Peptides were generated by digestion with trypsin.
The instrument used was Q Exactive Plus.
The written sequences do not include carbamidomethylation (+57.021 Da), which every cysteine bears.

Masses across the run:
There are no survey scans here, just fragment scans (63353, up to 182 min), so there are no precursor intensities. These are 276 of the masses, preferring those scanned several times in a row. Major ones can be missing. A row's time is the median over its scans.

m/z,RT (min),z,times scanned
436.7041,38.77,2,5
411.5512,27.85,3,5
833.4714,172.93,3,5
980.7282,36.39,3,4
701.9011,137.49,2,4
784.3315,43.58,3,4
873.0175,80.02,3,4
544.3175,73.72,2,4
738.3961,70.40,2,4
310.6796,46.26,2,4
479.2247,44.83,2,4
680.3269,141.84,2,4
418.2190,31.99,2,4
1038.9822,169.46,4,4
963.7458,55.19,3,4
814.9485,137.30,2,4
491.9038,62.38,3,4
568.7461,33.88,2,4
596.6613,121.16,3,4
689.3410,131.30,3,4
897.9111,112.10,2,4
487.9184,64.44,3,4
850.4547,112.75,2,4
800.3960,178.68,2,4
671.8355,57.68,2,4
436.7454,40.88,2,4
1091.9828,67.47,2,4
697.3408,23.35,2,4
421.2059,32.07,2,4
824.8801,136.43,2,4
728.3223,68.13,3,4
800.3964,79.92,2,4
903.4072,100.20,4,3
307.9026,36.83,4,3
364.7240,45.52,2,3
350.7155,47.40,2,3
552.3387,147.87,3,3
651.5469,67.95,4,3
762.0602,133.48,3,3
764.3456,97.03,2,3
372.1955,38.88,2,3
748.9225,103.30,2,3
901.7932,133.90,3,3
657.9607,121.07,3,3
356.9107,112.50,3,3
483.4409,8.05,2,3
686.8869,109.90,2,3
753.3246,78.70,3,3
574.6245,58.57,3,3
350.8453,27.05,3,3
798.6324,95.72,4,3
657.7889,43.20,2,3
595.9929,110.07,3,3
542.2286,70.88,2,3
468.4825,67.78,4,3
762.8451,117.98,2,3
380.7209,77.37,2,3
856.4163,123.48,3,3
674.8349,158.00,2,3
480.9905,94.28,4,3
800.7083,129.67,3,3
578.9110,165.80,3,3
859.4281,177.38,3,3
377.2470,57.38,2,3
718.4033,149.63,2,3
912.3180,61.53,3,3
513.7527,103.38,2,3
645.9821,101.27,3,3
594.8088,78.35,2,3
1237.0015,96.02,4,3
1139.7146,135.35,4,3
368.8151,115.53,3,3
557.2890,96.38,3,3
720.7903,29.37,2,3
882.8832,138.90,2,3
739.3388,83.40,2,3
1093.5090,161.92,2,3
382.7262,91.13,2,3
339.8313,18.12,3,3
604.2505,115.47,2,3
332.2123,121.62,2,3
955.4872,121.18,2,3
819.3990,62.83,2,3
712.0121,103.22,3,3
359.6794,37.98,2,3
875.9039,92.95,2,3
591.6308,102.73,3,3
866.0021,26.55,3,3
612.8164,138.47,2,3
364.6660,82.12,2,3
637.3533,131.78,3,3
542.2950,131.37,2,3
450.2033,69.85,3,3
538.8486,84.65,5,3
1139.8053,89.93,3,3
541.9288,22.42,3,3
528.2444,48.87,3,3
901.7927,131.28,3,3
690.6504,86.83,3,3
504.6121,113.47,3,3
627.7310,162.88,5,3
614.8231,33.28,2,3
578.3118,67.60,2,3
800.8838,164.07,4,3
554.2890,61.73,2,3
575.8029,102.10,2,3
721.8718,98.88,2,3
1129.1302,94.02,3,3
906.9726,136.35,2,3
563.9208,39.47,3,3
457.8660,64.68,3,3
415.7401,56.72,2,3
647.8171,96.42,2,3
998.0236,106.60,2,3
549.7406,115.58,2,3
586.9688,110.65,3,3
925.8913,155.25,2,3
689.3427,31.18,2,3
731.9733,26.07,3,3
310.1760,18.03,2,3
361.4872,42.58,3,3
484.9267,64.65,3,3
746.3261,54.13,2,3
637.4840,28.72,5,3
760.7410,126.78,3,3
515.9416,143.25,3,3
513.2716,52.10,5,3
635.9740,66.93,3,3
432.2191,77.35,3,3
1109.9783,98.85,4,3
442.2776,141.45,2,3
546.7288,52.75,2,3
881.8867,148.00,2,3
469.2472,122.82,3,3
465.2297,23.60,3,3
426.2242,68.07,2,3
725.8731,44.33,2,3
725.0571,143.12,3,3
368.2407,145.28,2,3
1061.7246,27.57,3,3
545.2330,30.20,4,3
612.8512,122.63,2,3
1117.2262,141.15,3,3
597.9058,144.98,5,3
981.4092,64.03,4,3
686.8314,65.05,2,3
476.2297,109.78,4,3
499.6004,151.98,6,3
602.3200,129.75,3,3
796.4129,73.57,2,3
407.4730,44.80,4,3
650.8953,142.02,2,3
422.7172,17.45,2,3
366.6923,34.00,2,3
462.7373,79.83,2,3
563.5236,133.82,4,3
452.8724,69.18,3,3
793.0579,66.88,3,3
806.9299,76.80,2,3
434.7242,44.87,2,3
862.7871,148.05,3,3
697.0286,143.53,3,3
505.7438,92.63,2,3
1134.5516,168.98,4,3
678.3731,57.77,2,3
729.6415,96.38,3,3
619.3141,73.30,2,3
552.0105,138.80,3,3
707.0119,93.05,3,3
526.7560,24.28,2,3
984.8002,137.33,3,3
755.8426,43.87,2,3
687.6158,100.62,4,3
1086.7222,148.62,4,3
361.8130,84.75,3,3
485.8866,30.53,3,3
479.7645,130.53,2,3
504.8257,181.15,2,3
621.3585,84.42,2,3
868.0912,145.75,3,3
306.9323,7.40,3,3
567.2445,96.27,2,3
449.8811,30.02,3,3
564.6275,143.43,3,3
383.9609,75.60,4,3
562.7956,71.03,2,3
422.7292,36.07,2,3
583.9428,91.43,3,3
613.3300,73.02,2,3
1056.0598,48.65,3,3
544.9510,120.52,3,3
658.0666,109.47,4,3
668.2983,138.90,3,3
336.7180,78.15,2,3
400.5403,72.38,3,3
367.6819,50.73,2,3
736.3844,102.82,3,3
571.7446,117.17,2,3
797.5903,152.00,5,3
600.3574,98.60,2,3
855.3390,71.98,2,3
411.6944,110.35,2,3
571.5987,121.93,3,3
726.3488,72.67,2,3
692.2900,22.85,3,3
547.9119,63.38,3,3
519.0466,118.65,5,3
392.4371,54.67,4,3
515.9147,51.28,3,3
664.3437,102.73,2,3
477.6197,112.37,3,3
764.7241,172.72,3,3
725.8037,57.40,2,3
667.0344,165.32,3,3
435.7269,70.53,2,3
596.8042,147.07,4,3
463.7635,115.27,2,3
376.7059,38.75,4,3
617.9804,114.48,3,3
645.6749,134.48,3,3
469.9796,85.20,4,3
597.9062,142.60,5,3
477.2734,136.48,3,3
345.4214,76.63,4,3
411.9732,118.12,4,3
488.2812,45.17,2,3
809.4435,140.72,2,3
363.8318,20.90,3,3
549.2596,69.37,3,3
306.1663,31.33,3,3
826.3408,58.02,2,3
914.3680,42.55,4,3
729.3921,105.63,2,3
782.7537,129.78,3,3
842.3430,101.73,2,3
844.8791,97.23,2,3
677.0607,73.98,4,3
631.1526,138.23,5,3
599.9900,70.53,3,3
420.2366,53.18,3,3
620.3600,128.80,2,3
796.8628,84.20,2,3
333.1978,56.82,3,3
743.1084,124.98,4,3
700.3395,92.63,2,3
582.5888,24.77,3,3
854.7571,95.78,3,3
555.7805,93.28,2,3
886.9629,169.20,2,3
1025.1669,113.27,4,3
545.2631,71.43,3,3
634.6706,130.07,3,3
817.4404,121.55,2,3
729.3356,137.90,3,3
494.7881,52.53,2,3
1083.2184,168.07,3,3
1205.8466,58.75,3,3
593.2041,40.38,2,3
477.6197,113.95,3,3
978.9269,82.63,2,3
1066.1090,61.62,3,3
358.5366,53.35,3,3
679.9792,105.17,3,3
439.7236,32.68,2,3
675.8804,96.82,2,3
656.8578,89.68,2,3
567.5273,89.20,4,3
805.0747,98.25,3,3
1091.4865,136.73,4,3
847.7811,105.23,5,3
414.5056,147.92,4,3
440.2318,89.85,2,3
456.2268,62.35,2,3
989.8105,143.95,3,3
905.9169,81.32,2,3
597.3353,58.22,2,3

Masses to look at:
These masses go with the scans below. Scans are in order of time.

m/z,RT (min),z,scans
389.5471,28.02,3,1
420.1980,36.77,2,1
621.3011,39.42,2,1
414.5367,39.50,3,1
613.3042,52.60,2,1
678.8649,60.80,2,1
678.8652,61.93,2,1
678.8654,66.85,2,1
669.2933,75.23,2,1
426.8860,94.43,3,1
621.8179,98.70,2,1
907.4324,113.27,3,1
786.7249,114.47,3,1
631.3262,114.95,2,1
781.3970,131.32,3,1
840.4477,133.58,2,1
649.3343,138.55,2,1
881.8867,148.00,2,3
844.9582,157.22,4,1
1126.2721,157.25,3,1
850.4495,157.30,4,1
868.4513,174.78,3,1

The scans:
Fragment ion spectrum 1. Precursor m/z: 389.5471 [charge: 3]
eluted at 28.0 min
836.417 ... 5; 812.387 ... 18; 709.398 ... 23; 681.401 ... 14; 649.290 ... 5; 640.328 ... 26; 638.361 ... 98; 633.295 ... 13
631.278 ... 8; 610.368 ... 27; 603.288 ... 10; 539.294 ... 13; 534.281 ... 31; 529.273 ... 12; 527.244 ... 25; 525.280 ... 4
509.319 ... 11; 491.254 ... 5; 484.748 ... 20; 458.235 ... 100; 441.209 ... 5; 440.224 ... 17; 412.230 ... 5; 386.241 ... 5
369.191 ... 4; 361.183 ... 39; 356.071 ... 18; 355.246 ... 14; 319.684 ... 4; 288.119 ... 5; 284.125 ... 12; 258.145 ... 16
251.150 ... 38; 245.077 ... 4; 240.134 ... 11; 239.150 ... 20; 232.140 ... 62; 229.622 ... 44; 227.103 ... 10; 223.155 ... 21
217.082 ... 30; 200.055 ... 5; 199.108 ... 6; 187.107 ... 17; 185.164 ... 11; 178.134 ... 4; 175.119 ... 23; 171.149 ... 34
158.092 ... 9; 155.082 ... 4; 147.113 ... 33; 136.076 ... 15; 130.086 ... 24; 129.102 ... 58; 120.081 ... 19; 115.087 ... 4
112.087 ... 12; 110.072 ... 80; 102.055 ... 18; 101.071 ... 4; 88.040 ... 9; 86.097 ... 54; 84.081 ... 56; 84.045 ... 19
What each peak is:
175.119  y1 +R
232.140  y2 +G
361.183  y3 +E
458.235  y4 +P
229.622  y4++
529.273  y5 +A
812.387  y8 +PGE
484.748  y9++ +R
534.281  y10++ +V
355.246  b3 +VVR
509.319  b5 +PG
638.361  b6 +E
319.684  b6++
709.398  b7 +A
158.092  y1-NH3
440.224  y4-H2O
441.209  y4-NH3
525.280  y10-H2O++
171.149  a2
610.368  a6
681.401  a7
155.082  internal PG
199.108  internal PE-CO
227.103  internal PE
284.125  internal PGE
84.045  imm. E-H2O
102.055  imm. E
112.087  imm. R-NH3
Proposed peptide: VVRPGEAPEGR
Confidence: 99%

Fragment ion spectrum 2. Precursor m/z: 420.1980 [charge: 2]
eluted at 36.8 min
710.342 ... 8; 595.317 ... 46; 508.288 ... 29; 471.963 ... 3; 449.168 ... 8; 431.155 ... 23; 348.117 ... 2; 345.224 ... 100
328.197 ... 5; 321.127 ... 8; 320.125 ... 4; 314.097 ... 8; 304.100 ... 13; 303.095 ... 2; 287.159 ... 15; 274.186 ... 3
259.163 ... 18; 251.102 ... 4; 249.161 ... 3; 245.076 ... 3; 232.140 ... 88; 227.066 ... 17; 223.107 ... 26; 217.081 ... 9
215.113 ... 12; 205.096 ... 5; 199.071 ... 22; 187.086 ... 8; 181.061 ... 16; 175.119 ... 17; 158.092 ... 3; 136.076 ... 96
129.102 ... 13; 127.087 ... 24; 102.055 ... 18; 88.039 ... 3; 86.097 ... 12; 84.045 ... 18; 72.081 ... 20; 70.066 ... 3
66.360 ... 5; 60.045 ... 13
What each peak is:
175.119  y1 +R
232.140  y2 +G
345.224  y3 +L
508.288  y4 +Y
595.317  y5 +S
710.342  y6 +D
245.076  b2 +ED
158.092  y1-NH3
215.113  y2-NH3
328.197  y3-NH3
227.066  b2-H2O
314.097  b3-H2O
102.055  a1
217.081  a2
223.107  internal SY-CO
251.102  internal SY
60.045  imm. S
84.045  imm. E-H2O
86.097  imm. L/I
88.039  imm. D
136.076  imm. Y
Proposed peptide: EDSYLGR
Confidence: 99%

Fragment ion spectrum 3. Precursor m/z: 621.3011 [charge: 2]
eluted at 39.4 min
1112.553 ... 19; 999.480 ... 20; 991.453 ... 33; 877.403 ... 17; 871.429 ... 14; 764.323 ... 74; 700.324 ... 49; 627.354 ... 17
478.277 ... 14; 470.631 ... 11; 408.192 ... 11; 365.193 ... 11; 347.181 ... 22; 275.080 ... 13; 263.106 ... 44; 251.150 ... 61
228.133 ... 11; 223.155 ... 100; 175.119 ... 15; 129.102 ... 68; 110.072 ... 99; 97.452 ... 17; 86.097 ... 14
What each peak is:
408.192  y3 +M(ox)NK
764.323  y7
877.403  y8 +I
991.453  y9 +N
251.150  b2 +HI
365.193  b3 +N
478.277  b4 +I
129.102  y1-H2O
700.324  y7-CH4SO
347.181  b3-H2O
223.155  a2
228.133  internal IN
86.097  imm. L/I
110.072  imm. H
Proposed peptide: HINIPSGDM(ox)NK
Confidence: 90%

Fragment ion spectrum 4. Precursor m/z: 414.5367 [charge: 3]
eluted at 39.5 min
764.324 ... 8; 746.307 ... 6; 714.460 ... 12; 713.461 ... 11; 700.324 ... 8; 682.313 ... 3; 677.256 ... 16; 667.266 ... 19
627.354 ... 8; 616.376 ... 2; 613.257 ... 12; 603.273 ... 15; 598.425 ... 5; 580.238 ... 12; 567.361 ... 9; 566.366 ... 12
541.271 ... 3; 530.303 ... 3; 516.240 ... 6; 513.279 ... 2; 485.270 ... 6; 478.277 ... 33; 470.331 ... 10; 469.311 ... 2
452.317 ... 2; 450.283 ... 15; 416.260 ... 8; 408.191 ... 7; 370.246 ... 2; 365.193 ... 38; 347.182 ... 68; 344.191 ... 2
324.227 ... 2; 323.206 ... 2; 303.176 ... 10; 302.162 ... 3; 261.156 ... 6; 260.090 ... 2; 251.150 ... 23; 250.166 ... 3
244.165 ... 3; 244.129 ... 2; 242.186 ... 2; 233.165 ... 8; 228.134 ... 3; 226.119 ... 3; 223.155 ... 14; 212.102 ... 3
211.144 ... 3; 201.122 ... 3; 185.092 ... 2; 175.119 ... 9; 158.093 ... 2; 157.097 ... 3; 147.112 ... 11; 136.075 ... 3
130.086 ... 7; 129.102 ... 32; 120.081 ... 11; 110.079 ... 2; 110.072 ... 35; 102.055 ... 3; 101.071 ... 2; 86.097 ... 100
The same neutral mass as scan 3, in a different charge state and at about the same time. Shared peaks include scan 3's b2, b3, b4, y3 and y7.
What each peak is:
147.112  y1 +K
261.156  y2 +N
408.191  y3 +M(ox)
580.238  y5 +GD
667.266  y6 +S
764.324  y7 +P
251.150  b2 +HI
365.193  b3 +N
478.277  b4 +I
129.102  y1-H2O
130.086  y1-NH3
244.129  y2-NH3
344.191  y3-CH4SO
516.240  y5-CH4SO
603.273  y6-CH4SO
700.324  y7-CH4SO
746.307  y7-H2O
347.182  b3-H2O
223.155  a2
450.283  a4
157.097  internal PS-CO
185.092  internal PS
211.144  internal IP
228.134  internal IN
260.090  internal SGD
86.097  imm. L/I
110.072  imm. H
Proposed peptide: HINIPSGDM(ox)NK
Confidence: 99%

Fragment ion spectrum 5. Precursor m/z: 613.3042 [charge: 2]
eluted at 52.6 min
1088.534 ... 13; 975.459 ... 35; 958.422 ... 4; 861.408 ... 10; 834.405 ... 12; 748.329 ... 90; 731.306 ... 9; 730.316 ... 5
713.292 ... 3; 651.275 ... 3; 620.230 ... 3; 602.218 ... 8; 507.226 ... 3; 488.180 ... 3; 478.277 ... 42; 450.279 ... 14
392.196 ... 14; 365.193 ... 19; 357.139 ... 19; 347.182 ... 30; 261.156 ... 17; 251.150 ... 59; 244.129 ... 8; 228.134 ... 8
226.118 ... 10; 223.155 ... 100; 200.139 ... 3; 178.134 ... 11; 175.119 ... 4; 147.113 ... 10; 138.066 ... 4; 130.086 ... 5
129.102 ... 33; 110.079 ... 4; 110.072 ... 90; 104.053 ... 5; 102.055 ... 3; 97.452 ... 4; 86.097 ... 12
Relative to scan 3, this peptide measures about 15.99 Da lighter. Recurring here: scan 3's b2, b3 and b4. Shifted by that mass: that scan's y3 to 392.196, y7 to 748.329, y8 to 861.408, y9 to 975.459.
What each peak is:
147.113  y1 +K
261.156  y2 +N
392.196  y3 +M
507.226  y4 +D
651.275  y6 +SG
748.329  y7 +P
861.408  y8 +I
975.459  y9 +N
1088.534  y10 +I
251.150  b2 +HI
365.193  b3 +N
478.277  b4 +I
834.405  b8
129.102  y1-H2O
130.086  y1-NH3
244.129  y2-NH3
730.316  y7-H2O
731.306  y7-NH3
958.422  y9-NH3
347.182  b3-H2O
223.155  a2
450.279  a4
200.139  internal IN-CO
228.134  internal IN
357.139  internal PSGD
488.180  internal PSGDM
86.097  imm. L/I
104.053  imm. M
110.072  imm. H
Proposed peptide: HINIPSGDMNK
Confidence: 99%

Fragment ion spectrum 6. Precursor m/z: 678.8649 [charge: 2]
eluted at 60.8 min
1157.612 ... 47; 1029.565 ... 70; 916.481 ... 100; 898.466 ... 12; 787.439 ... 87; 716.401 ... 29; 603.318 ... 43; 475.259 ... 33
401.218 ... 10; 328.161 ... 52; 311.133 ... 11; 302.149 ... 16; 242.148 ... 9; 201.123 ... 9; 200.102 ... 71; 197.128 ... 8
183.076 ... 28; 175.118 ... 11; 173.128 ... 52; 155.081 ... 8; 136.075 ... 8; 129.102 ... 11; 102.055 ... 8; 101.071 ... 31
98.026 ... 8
What each peak is:
175.118  y1 +R
475.259  y4 +SNV
603.318  y5 +Q
716.401  y6 +L
787.439  y7 +A
916.481  y8 +Q(deam)
1029.565  y9 +I
1157.612  y10 +Q
200.102  b2 +AQ
328.161  b3 +Q
898.466  y8-H2O
183.076  b2-NH3
311.133  b3-NH3
242.148  internal QI
101.071  imm. Q
Proposed peptide: AQQIQ(deam)ALQSNVR
Confidence: 99%

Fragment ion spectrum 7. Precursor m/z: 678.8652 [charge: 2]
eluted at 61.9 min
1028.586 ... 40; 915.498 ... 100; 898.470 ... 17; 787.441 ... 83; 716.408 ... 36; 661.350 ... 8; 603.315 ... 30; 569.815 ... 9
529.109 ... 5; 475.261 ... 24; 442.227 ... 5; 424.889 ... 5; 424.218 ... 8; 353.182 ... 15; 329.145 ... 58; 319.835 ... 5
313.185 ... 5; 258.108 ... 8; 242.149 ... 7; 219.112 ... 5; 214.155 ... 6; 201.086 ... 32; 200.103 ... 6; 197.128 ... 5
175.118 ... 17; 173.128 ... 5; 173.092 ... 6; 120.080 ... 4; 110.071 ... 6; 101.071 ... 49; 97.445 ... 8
Same precursor as scan 6. A modification may sit on another residue here, which would move the fragments between the two sites. The peaks in common include scan 6's y1, y4, y5, y6 and y7.
What each peak is:
175.118  y1 +R
475.261  y4 +SNV
603.315  y5 +Q
716.408  y6 +L
787.441  y7 +A
915.498  y8 +Q
1028.586  y9 +I
201.086  b2 +AQ(deam)
329.145  b3 +Q
442.227  b4 +I
898.470  y8-NH3
569.815  y10-H2O++
424.218  b4-H2O
173.092  a2
200.103  internal QA
214.155  internal QI-CO
242.149  internal QI
258.108  internal Q(deam)Q
313.185  internal IQA
101.071  imm. Q
Proposed peptide: AQ(deam)QIQALQSNVR
Confidence: 98%

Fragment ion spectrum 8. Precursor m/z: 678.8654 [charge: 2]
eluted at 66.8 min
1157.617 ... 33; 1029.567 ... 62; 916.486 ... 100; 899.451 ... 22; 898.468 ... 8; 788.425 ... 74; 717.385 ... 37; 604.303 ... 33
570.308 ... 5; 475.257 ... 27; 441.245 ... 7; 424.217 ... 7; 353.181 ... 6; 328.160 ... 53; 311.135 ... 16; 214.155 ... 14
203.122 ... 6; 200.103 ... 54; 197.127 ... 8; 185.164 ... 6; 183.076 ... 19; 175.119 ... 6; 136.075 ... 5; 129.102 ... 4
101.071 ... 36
The same precursor as scan 6, but 6 min later. A modification may sit on another residue here, which would move the fragments between the two sites. The peaks in common include that scan's b2, b3, y1, y4, y8, y9 and y10.
What each peak is:
175.119  y1 +R
475.257  y4 +SNV
604.303  y5 +Q(deam)
717.385  y6 +L
788.425  y7 +A
916.486  y8 +Q
1029.567  y9 +I
1157.617  y10 +Q
200.103  b2 +AQ
328.160  b3 +Q
441.245  b4 +I
898.468  y8-H2O
899.451  y8-NH3
570.308  y10-H2O++
183.076  b2-NH3
311.135  b3-NH3
424.217  b4-NH3
101.071  imm. Q
Proposed peptide: AQQIQALQ(deam)SNVR
Confidence: 95%

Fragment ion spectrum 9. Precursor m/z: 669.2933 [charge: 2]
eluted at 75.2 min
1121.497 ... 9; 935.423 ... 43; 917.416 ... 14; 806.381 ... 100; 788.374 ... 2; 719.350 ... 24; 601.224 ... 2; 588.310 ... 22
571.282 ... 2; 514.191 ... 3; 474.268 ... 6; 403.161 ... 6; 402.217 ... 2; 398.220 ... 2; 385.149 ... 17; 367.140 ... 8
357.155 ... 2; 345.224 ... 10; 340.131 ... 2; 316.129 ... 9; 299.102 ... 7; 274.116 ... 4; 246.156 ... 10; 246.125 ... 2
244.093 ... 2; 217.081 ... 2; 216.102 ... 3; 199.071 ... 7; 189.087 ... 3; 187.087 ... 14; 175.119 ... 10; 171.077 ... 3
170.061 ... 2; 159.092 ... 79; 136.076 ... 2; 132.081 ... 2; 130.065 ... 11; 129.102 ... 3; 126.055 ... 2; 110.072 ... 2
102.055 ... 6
What each peak is:
175.119  y1 +R
246.156  y2 +A
345.224  y3 +V
474.268  y4 +E
588.310  y5 +N
719.350  y6 +M
806.381  y7 +S
935.423  y8 +E
1121.497  y9 +W
217.081  b2 +ES
403.161  b3 +W
571.282  y5-NH3
788.374  y7-H2O
917.416  y8-H2O
199.071  b2-H2O
385.149  b3-H2O
514.191  b4-H2O
601.224  b5-H2O
102.055  a1
189.087  a2
244.093  internal NE
246.125  internal SW-CO
274.116  internal SW
316.129  internal WE
159.092  imm. W
Proposed peptide: ESWESMNEVAR
Confidence: 99%

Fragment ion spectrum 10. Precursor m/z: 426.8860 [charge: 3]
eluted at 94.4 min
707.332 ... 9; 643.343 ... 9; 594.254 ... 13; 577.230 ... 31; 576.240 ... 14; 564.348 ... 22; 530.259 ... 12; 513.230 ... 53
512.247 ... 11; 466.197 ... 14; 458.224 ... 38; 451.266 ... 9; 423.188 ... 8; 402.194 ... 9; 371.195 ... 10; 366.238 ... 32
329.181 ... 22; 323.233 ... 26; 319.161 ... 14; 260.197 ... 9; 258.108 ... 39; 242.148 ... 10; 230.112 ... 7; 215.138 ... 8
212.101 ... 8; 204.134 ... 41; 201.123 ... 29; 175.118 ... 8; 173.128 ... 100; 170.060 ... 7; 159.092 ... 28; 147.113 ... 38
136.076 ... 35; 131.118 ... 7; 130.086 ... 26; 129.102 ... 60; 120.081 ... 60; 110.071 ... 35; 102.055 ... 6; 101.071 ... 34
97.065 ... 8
What each peak is:
147.113  y1 +K
204.134  y2 +G
319.161  y3 +D
466.197  y4 +M(ox)
594.254  y5 +Q
707.332  y6 +L
201.123  b2 +SL
329.181  b3 +Q
458.224  b4 +E
129.102  y1-H2O
130.086  y1-NH3
576.240  y5-H2O
577.230  y5-NH3
643.343  y6-CH4SO
530.259  y9-H2O++
173.128  a2
230.112  internal QE-CO
242.148  internal LQ
258.108  internal QE
371.195  internal LQE
101.071  imm. Q
102.055  imm. E
Proposed peptide: SLQELLQM(ox)DGK at M+1
Confidence: 99%

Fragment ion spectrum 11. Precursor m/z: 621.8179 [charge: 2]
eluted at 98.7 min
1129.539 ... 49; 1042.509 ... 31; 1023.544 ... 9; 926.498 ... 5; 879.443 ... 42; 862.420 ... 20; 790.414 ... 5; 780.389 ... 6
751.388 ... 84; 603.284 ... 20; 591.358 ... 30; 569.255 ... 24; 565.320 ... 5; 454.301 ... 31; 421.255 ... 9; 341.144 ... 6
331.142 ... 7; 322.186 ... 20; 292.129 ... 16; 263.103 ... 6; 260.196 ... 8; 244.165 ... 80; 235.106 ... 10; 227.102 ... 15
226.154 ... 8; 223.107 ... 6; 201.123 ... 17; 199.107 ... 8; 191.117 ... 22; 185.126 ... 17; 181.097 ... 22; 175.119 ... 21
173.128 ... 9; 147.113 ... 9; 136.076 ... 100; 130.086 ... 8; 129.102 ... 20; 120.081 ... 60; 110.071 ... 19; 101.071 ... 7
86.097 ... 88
What each peak is:
175.119  y1 +R
322.186  y2 +F
421.255  y3 +V
591.358  y5 +GL
751.388  y6 +C
879.443  y7 +Q
1042.509  y8 +Y
1129.539  y9 +S
201.123  b2 +IS
862.420  y7-NH3
173.128  a2
292.129  internal YQ
331.142  internal CGL
86.097  imm. L/I
101.071  imm. Q
120.081  imm. F
136.076  imm. Y
Proposed peptide: ISYQCGLVFR
Confidence: 99%

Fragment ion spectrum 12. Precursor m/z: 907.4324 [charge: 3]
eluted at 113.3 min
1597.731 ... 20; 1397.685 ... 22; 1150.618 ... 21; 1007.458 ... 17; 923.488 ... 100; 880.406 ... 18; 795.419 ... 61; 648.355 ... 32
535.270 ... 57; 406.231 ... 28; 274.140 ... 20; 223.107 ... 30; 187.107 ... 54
What each peak is:
406.231  y4
535.270  y5 +E
648.355  y6 +L
795.419  y7 +F
923.488  y8 +Q
1150.618  y10 +NI
1397.685  y12 +SC
1597.731  y14 +AE
187.107  b2 +SV
274.140  b3 +S
880.406  b8
Proposed peptide: SVSYEEGKELAESCNIQFLETSAK at M+1
Confidence: 90%

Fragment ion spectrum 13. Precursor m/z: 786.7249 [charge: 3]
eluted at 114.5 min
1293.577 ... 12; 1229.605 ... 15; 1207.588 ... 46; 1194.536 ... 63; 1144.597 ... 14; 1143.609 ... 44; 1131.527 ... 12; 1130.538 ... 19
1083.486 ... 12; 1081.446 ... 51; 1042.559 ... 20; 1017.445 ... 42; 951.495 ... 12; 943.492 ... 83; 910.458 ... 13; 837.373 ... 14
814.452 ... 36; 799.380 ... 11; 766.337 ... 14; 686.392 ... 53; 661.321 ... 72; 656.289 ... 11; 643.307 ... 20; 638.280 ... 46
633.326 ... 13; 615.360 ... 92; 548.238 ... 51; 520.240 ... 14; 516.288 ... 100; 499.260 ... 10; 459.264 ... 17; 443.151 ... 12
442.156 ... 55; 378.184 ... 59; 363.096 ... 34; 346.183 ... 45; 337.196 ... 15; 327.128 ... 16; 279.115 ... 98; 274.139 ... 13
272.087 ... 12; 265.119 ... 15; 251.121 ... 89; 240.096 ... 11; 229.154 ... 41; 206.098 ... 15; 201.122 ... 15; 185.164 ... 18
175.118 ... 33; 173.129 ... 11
What each peak is:
175.118  y1 +R
346.183  y3 +GN
459.264  y4 +L
516.288  y5 +G
615.360  y6 +V
686.392  y7 +A
814.452  y8 +Q
943.492  y9 +E
1042.559  y10 +V
1143.609  y11 +T
548.238  b5
661.321  b6 +I
499.260  y5-NH3
643.307  b6-H2O
520.240  a5
633.326  a6
173.129  internal TV-CO
201.122  internal TV
327.128  internal PND
442.156  internal PNDD
656.289  internal PNDDIT
Proposed peptide: IASM(ox)EIPNDDITVEQAVGLGNR
Confidence: 99%

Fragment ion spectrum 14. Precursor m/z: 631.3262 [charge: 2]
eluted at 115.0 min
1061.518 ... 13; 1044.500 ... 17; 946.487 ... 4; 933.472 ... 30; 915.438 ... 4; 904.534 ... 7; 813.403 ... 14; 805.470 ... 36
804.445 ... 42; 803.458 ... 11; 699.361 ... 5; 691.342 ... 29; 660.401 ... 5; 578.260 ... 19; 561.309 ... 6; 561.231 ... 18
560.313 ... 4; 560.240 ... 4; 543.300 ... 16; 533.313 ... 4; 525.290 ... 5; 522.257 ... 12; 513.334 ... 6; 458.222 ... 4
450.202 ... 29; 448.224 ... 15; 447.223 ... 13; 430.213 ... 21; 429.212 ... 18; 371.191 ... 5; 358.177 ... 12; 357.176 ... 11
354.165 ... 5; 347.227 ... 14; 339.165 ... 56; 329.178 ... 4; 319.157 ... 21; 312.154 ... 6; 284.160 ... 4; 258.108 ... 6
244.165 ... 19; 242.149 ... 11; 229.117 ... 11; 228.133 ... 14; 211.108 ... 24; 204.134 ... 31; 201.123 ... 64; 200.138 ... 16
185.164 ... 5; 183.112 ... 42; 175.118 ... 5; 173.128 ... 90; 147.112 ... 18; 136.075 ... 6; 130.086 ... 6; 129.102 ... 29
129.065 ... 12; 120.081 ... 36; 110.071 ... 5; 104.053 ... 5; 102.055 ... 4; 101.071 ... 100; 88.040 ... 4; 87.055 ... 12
What each peak is:
147.112  y1 +K
204.134  y2 +G
319.157  y3 +D
450.202  y4 +M
578.260  y5 +Q
691.342  y6 +L
933.472  y8 +EL
1061.518  y9 +Q
201.123  b2 +SL
329.178  b3 +Q
458.222  b4 +E
129.102  y1-H2O
130.086  y1-NH3
560.240  y5-H2O
561.231  y5-NH3
1044.500  y9-NH3
522.257  y9-H2O++
183.112  b2-H2O
312.154  b3-NH3
173.128  a2
242.149  internal LQ
258.108  internal QE
371.191  internal LQE
88.040  imm. D
101.071  imm. Q
102.055  imm. E
104.053  imm. M
Proposed peptide: SLQELLQMDGK
Confidence: 99%

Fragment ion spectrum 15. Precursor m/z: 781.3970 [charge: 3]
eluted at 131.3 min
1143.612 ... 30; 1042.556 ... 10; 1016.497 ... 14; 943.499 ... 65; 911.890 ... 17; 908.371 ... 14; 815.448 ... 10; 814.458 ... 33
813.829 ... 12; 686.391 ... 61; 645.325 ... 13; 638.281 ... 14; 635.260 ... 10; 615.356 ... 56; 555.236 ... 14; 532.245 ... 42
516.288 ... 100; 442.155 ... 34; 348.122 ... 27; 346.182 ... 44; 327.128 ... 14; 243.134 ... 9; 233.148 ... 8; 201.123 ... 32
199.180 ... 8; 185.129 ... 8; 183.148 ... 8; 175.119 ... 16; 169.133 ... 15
Compared with scan 13, the neutral mass is about 15.98 Da lighter. Shared peaks include that scan's y3, y5, y6, y7, y8, y9, y10 and y11. Moved by the same mass: scan 13's b5 to 532.245, b6 to 645.325.
What each peak is:
175.119  y1 +R
346.182  y3 +GN
516.288  y5 +GL
615.356  y6 +V
686.391  y7 +A
814.458  y8 +Q
943.499  y9 +E
1042.556  y10 +V
1143.612  y11 +T
185.129  b2 +IA
532.245  b5 +SME
645.325  b6 +I
201.123  internal TV
243.134  internal EI
327.128  internal PND
348.122  internal SME
442.155  internal PNDD
555.236  internal PNDDI
Proposed peptide: IASMEIPNDDITVEQAVGLGNR
Confidence: 99%

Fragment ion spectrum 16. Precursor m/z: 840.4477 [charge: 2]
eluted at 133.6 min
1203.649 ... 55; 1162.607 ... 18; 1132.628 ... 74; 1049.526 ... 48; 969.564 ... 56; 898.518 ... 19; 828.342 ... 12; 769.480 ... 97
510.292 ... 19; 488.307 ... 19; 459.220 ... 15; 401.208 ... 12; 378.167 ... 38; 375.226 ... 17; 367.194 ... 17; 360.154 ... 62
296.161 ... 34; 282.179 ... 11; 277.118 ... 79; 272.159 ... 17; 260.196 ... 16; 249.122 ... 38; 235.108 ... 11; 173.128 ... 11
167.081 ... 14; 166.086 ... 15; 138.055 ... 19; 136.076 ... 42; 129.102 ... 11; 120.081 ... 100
What each peak is:
260.196  y2 +LK
375.226  y3 +D
488.307  y4 +I
769.480  y7 +PAL
898.518  y8 +E
969.564  y9 +A
1132.628  y10 +Y
1203.649  y11 +A
277.118  b2 +FE
378.167  b3 +T
129.102  y1-H2O
360.154  b3-H2O
459.220  b4-H2O
249.122  a2
235.108  internal AY
272.159  internal TVA
282.179  internal PAL
510.292  internal PALID
120.081  imm. F
136.076  imm. Y
Proposed peptide: FETVAYAEPALIDLK
Confidence: 99%

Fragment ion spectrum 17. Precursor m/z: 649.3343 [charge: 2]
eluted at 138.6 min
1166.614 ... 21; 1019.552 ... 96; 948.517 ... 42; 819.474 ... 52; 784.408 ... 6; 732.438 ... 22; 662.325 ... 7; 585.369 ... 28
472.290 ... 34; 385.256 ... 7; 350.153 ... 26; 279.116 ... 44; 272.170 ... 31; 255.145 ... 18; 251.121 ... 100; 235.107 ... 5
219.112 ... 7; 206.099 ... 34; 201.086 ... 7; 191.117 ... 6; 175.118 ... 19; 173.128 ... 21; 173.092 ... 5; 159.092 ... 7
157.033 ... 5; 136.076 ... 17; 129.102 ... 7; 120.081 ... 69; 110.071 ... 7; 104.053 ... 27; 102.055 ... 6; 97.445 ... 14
What each peak is:
175.118  y1 +R
272.170  y2 +P
385.256  y3 +I
472.290  y4 +S
585.369  y5 +L
732.438  y6 +F
819.474  y7 +S
948.517  y8 +E
1019.552  y9 +A
1166.614  y10 +F
279.116  b2 +MF
350.153  b3 +A
255.145  y2-NH3
251.121  a2
173.092  internal AE-CO
191.117  internal FA-CO
201.086  internal AE
219.112  internal FA
235.107  internal SF
102.055  imm. E
104.053  imm. M
120.081  imm. F
Proposed peptide: MFAESFLSIPR
Confidence: 99%

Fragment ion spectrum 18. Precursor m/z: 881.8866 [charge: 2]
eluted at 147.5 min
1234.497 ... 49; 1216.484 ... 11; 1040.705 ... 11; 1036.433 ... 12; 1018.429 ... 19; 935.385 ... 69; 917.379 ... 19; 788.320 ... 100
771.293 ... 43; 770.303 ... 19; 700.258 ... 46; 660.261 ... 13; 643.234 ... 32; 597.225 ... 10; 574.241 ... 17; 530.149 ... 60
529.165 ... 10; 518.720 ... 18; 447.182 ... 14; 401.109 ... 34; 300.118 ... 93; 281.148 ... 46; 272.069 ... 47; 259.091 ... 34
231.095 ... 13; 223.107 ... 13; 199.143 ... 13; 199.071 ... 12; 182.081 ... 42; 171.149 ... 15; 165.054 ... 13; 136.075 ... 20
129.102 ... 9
What each peak is:
182.081  y1 +Y
281.148  y2 +V
660.261  b5
788.320  b7 +GA
935.385  b8 +F
1036.433  b9 +T
272.069  b2-NH3
401.109  b3-NH3
529.165  b4-H2O
530.149  b4-NH3
643.234  b5-NH3
700.258  b6-NH3
770.303  b7-H2O
771.293  b7-NH3
917.379  b8-H2O
1018.429  b9-H2O
1234.497  b11-H2O
171.149  internal VV-CO
199.143  internal VV
231.095  internal TE
259.091  internal EE
136.075  imm. Y
Proposed peptide: QCEELGAFTESMVVY
Confidence: 90%

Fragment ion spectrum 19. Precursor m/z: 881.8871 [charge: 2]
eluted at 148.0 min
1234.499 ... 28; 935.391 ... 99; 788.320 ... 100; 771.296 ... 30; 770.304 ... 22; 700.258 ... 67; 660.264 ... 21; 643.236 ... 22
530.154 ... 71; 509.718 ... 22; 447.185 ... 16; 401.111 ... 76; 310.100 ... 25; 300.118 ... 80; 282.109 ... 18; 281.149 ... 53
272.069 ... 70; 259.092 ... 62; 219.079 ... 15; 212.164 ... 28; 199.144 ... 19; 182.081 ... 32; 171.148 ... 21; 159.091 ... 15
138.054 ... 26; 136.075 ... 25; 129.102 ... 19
Same precursor as scan 18. Shared peaks include that scan's b5, b7, b8, y1 and y2.
What each peak is:
182.081  y1 +Y
281.149  y2 +V
660.264  b5
788.320  b7 +GA
935.391  b8 +F
272.069  b2-NH3
401.111  b3-NH3
530.154  b4-NH3
643.236  b5-NH3
700.258  b6-NH3
771.296  b7-NH3
1234.499  b11-H2O
171.148  internal VV-CO
199.144  internal VV
219.079  internal SM
259.092  internal EE
136.075  imm. Y
Proposed peptide: QCEELGAFTESMVVY
Confidence: 90%

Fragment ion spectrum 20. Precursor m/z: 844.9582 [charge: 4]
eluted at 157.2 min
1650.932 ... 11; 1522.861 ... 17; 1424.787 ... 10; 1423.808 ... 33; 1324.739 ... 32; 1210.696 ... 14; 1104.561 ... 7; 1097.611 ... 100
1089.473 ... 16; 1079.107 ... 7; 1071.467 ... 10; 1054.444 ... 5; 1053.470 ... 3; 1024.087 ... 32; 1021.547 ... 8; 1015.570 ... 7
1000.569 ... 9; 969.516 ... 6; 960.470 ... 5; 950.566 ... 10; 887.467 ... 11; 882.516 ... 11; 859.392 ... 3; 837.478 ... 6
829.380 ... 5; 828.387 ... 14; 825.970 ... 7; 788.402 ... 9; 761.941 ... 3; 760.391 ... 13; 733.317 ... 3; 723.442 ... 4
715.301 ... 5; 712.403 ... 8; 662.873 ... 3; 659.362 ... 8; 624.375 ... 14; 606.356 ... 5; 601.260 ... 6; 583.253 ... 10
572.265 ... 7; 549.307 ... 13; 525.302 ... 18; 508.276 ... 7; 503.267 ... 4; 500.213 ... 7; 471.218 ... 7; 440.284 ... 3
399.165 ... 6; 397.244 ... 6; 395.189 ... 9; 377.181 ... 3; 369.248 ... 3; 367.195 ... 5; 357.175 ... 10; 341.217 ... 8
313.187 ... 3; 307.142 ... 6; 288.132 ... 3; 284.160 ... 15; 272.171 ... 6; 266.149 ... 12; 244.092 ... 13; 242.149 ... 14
What each peak is:
307.142  y2 +CK
503.267  y4 +PV
659.362  y5 +R
788.402  y6 +E
887.467  y7 +V
1000.569  y8 +I
1097.611  y9 +P
549.307  y9++
1210.696  y10 +L
1324.739  y11 +N
662.873  y11++
1423.808  y12 +V
712.403  y12++
1522.861  y13 +V
761.941  y13++
1650.932  y14 +Q
825.970  y14++
882.516  y15++ +L
1024.087  y18++ +PSV
733.317  b6
1089.473  b9 +INE
1015.570  y18-NH3++
1079.107  y19-H2O++
399.165  b3-H2O
500.213  b4-H2O
601.260  b5-H2O
715.301  b6-H2O
828.387  b7-H2O
829.380  b7-NH3
1071.467  b9-H2O
242.149  internal IQ
244.092  internal NE
266.149  internal PSV-H2O
284.160  internal PSV
288.132  internal TW
313.187  internal VVN
341.217  internal VLQ
357.175  internal INE
397.244  internal PSVL
440.284  internal VLQV
471.218  internal NINE
525.302  internal PSVLQ
624.375  internal PSVLQV
Proposed peptide: ETWTTNINEIQPSVLQVVNLPIVERPVCK
Confidence: 90%

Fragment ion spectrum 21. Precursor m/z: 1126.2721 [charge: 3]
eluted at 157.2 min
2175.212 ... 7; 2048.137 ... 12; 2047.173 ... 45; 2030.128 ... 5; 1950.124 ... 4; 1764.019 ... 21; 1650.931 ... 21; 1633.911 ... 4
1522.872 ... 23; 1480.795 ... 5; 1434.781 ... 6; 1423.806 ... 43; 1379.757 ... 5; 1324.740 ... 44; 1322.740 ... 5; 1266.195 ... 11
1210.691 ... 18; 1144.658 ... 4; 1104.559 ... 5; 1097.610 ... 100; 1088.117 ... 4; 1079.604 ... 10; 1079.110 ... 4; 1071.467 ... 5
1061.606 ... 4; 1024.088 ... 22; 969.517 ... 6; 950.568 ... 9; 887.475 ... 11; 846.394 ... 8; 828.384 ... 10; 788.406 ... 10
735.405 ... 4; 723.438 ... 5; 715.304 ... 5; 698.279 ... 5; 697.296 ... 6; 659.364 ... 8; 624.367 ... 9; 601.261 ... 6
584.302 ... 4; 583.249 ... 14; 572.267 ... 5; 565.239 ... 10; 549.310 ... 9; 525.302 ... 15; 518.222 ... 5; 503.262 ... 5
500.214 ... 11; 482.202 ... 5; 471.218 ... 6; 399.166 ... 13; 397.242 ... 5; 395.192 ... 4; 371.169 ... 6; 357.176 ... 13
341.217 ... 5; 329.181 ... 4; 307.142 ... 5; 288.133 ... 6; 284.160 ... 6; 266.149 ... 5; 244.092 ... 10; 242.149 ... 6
Same neutral mass as scan 20, in a different charge state and at about the same time. The peaks in common include scan 20's y9, y9++, y10, y11, y12, y13, y14 and y18++.
What each peak is:
307.142  y2 +CK
503.262  y4 +PV
659.364  y5 +R
788.406  y6 +E
887.475  y7 +V
1097.610  y9 +PI
549.310  y9++
1210.691  y10 +L
1324.740  y11 +N
1423.806  y12 +V
1522.872  y13 +V
1650.931  y14 +Q
1764.019  y15 +L
1950.124  y17 +SV
2047.173  y18 +P
1024.088  y18++
2175.212  y19 +Q
1088.117  y19++
1144.658  y20++ +I
1266.195  y22++ +NE
1322.740  y23++ +I
1379.757  y24++ +N
518.222  b4
846.394  b7 +TNI
1079.604  y9-H2O
1633.911  y14-NH3
2030.128  y18-NH3
1079.110  y19-H2O++
399.166  b3-H2O
500.214  b4-H2O
601.261  b5-H2O
715.304  b6-H2O
828.384  b7-H2O
1071.467  b9-H2O
242.149  internal IQ
244.092  internal NE
266.149  internal PSV-H2O
284.160  internal PSV
288.133  internal TW
329.181  internal TNI
341.217  internal VLQ
357.176  internal INE
397.242  internal PSVL
471.218  internal NINE
525.302  internal PSVLQ
624.367  internal PSVLQV
Proposed peptide: ETWTTNINEIQPSVLQVVNLPIVERPVCK
Confidence: 99%

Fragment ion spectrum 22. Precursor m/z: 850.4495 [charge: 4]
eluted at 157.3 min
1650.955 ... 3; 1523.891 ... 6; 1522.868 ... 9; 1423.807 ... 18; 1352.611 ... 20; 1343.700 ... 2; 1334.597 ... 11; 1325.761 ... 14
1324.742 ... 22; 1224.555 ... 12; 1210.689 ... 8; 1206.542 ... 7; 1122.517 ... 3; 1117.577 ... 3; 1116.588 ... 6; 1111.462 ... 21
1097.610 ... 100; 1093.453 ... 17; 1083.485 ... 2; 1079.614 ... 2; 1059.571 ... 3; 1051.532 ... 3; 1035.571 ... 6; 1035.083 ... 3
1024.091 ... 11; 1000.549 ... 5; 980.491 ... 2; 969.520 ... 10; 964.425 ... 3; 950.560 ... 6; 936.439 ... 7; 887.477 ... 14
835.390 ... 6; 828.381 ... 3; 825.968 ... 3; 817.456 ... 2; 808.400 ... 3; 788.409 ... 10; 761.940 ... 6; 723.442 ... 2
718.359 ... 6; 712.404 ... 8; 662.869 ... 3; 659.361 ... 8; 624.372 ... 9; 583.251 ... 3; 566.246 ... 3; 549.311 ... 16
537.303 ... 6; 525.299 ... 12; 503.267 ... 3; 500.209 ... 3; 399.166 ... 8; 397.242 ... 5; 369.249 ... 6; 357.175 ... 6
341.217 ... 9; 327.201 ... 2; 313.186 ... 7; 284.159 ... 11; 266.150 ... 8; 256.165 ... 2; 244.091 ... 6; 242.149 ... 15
Against scan 20, the neutral mass is about 21.97 Da heavier. The peaks in common include scan 20's y11++, y12, y12++, y13, y13++, y14, y14++ and y18++. Moved by the same mass: that scan's b9 to 1111.462.
What each peak is:
503.267  y4
659.361  y5 +R
788.409  y6 +E
887.477  y7 +V
1000.549  y8 +I
1097.610  y9 +P
549.311  y9++
1210.689  y10 +L
1324.742  y11 +N
662.869  y11++
1423.807  y12 +V
712.404  y12++
1522.868  y13 +V
761.940  y13++
1650.955  y14 +Q
825.968  y14++
1024.091  y18++
1111.462  b9
1224.555  b10 +I
1352.611  b11 +Q
1079.614  y9-H2O
817.456  y14-NH3++
964.425  b8-H2O
1093.453  b9-H2O
1206.542  b10-H2O
1334.597  b11-H2O
242.149  internal IQ
244.091  internal NE
266.150  internal PSV-H2O
284.159  internal PSV
313.186  internal VVN
327.201  internal QVV
341.217  internal VLQ
357.175  internal INE
397.242  internal PSVL
525.299  internal PSVLQ
624.372  internal PSVLQV
Proposed peptide: ETWTTNINEIQPSVLQVVNLPIVERPVCK plus a sodium ion in place of a proton (+21.982 Da), site not determined
Confidence: 90%

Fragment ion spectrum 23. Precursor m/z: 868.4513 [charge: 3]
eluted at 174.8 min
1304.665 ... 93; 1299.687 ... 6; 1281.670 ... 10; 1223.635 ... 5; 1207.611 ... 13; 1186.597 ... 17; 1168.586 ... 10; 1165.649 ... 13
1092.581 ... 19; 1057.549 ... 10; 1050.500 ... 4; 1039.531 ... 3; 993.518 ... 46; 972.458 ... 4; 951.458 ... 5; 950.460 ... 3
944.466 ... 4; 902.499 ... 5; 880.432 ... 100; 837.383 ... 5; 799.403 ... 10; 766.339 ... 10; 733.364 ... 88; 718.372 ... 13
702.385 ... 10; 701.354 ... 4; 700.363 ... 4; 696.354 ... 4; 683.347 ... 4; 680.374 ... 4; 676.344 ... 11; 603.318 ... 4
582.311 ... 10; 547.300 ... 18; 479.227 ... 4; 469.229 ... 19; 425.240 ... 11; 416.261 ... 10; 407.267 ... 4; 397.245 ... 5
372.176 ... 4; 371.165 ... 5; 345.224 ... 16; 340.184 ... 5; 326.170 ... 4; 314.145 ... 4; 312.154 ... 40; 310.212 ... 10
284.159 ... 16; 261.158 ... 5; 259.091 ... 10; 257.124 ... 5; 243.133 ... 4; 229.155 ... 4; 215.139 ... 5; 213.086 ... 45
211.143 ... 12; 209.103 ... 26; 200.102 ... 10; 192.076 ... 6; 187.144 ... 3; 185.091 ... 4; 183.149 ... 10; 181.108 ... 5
What each peak is:
345.224  y3 +GLR
416.261  y4 +A
547.300  y5 +M
676.344  y6 +E
733.364  y7 +G
880.432  y8 +F
993.518  y9 +L
1092.581  y10 +V
1207.611  y11 +D
1304.665  y12 +P
215.139  b2 +LT
718.372  b6
1057.549  b9 +PLE
1186.597  b10 +E
1299.687  b11 +L
310.212  b3-H2O
700.363  b6-H2O
701.354  b6-NH3
1168.586  b10-H2O
1281.670  b11-H2O
187.144  a2
183.149  internal PL-CO
185.091  internal PD-CO
211.143  internal PL
213.086  internal PD
243.133  internal LE
259.091  internal EE
261.158  internal LF
312.154  internal PDV
326.170  internal LPD
340.184  internal PLE
372.176  internal LEE
425.240  internal LPDV
469.229  internal PLEE
582.311  internal PLEEL
Proposed peptide: LTLFENPLEELPDVLFGEMAGLR
Confidence: 99%

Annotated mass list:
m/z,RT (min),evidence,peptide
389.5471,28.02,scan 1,VVRPGEAPEGR
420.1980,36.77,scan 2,EDSYLGR
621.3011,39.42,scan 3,HINIPSGDM(ox)NK
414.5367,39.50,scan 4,HINIPSGDM(ox)NK
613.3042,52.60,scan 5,HINIPSGDMNK
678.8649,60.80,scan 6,AQQIQ(deam)ALQSNVR
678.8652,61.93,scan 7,AQ(deam)QIQALQSNVR
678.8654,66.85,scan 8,AQQIQALQ(deam)SNVR
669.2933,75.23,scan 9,ESWESMNEVAR
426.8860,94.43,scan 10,SLQELLQM(ox)DGK at M+1
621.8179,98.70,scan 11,ISYQCGLVFR
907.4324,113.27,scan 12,SVSYEEGKELAESCNIQFLETSAK at M+1
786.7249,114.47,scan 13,IASM(ox)EIPNDDITVEQAVGLGNR
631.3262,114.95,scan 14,SLQELLQMDGK
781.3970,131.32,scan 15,IASMEIPNDDITVEQAVGLGNR
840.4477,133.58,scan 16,FETVAYAEPALIDLK
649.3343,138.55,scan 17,MFAESFLSIPR
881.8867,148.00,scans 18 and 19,QCEELGAFTESMVVY
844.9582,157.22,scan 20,ETWTTNINEIQPSVLQVVNLPIVERPVCK
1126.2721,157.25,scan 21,ETWTTNINEIQPSVLQVVNLPIVERPVCK
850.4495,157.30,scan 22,"ETWTTNINEIQPSVLQVVNLPIVERPVCK and a sodium ion in place of a proton (+21.982 Da), position not fixed by the fragments"
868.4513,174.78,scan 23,LTLFENPLEELPDVLFGEMAGLR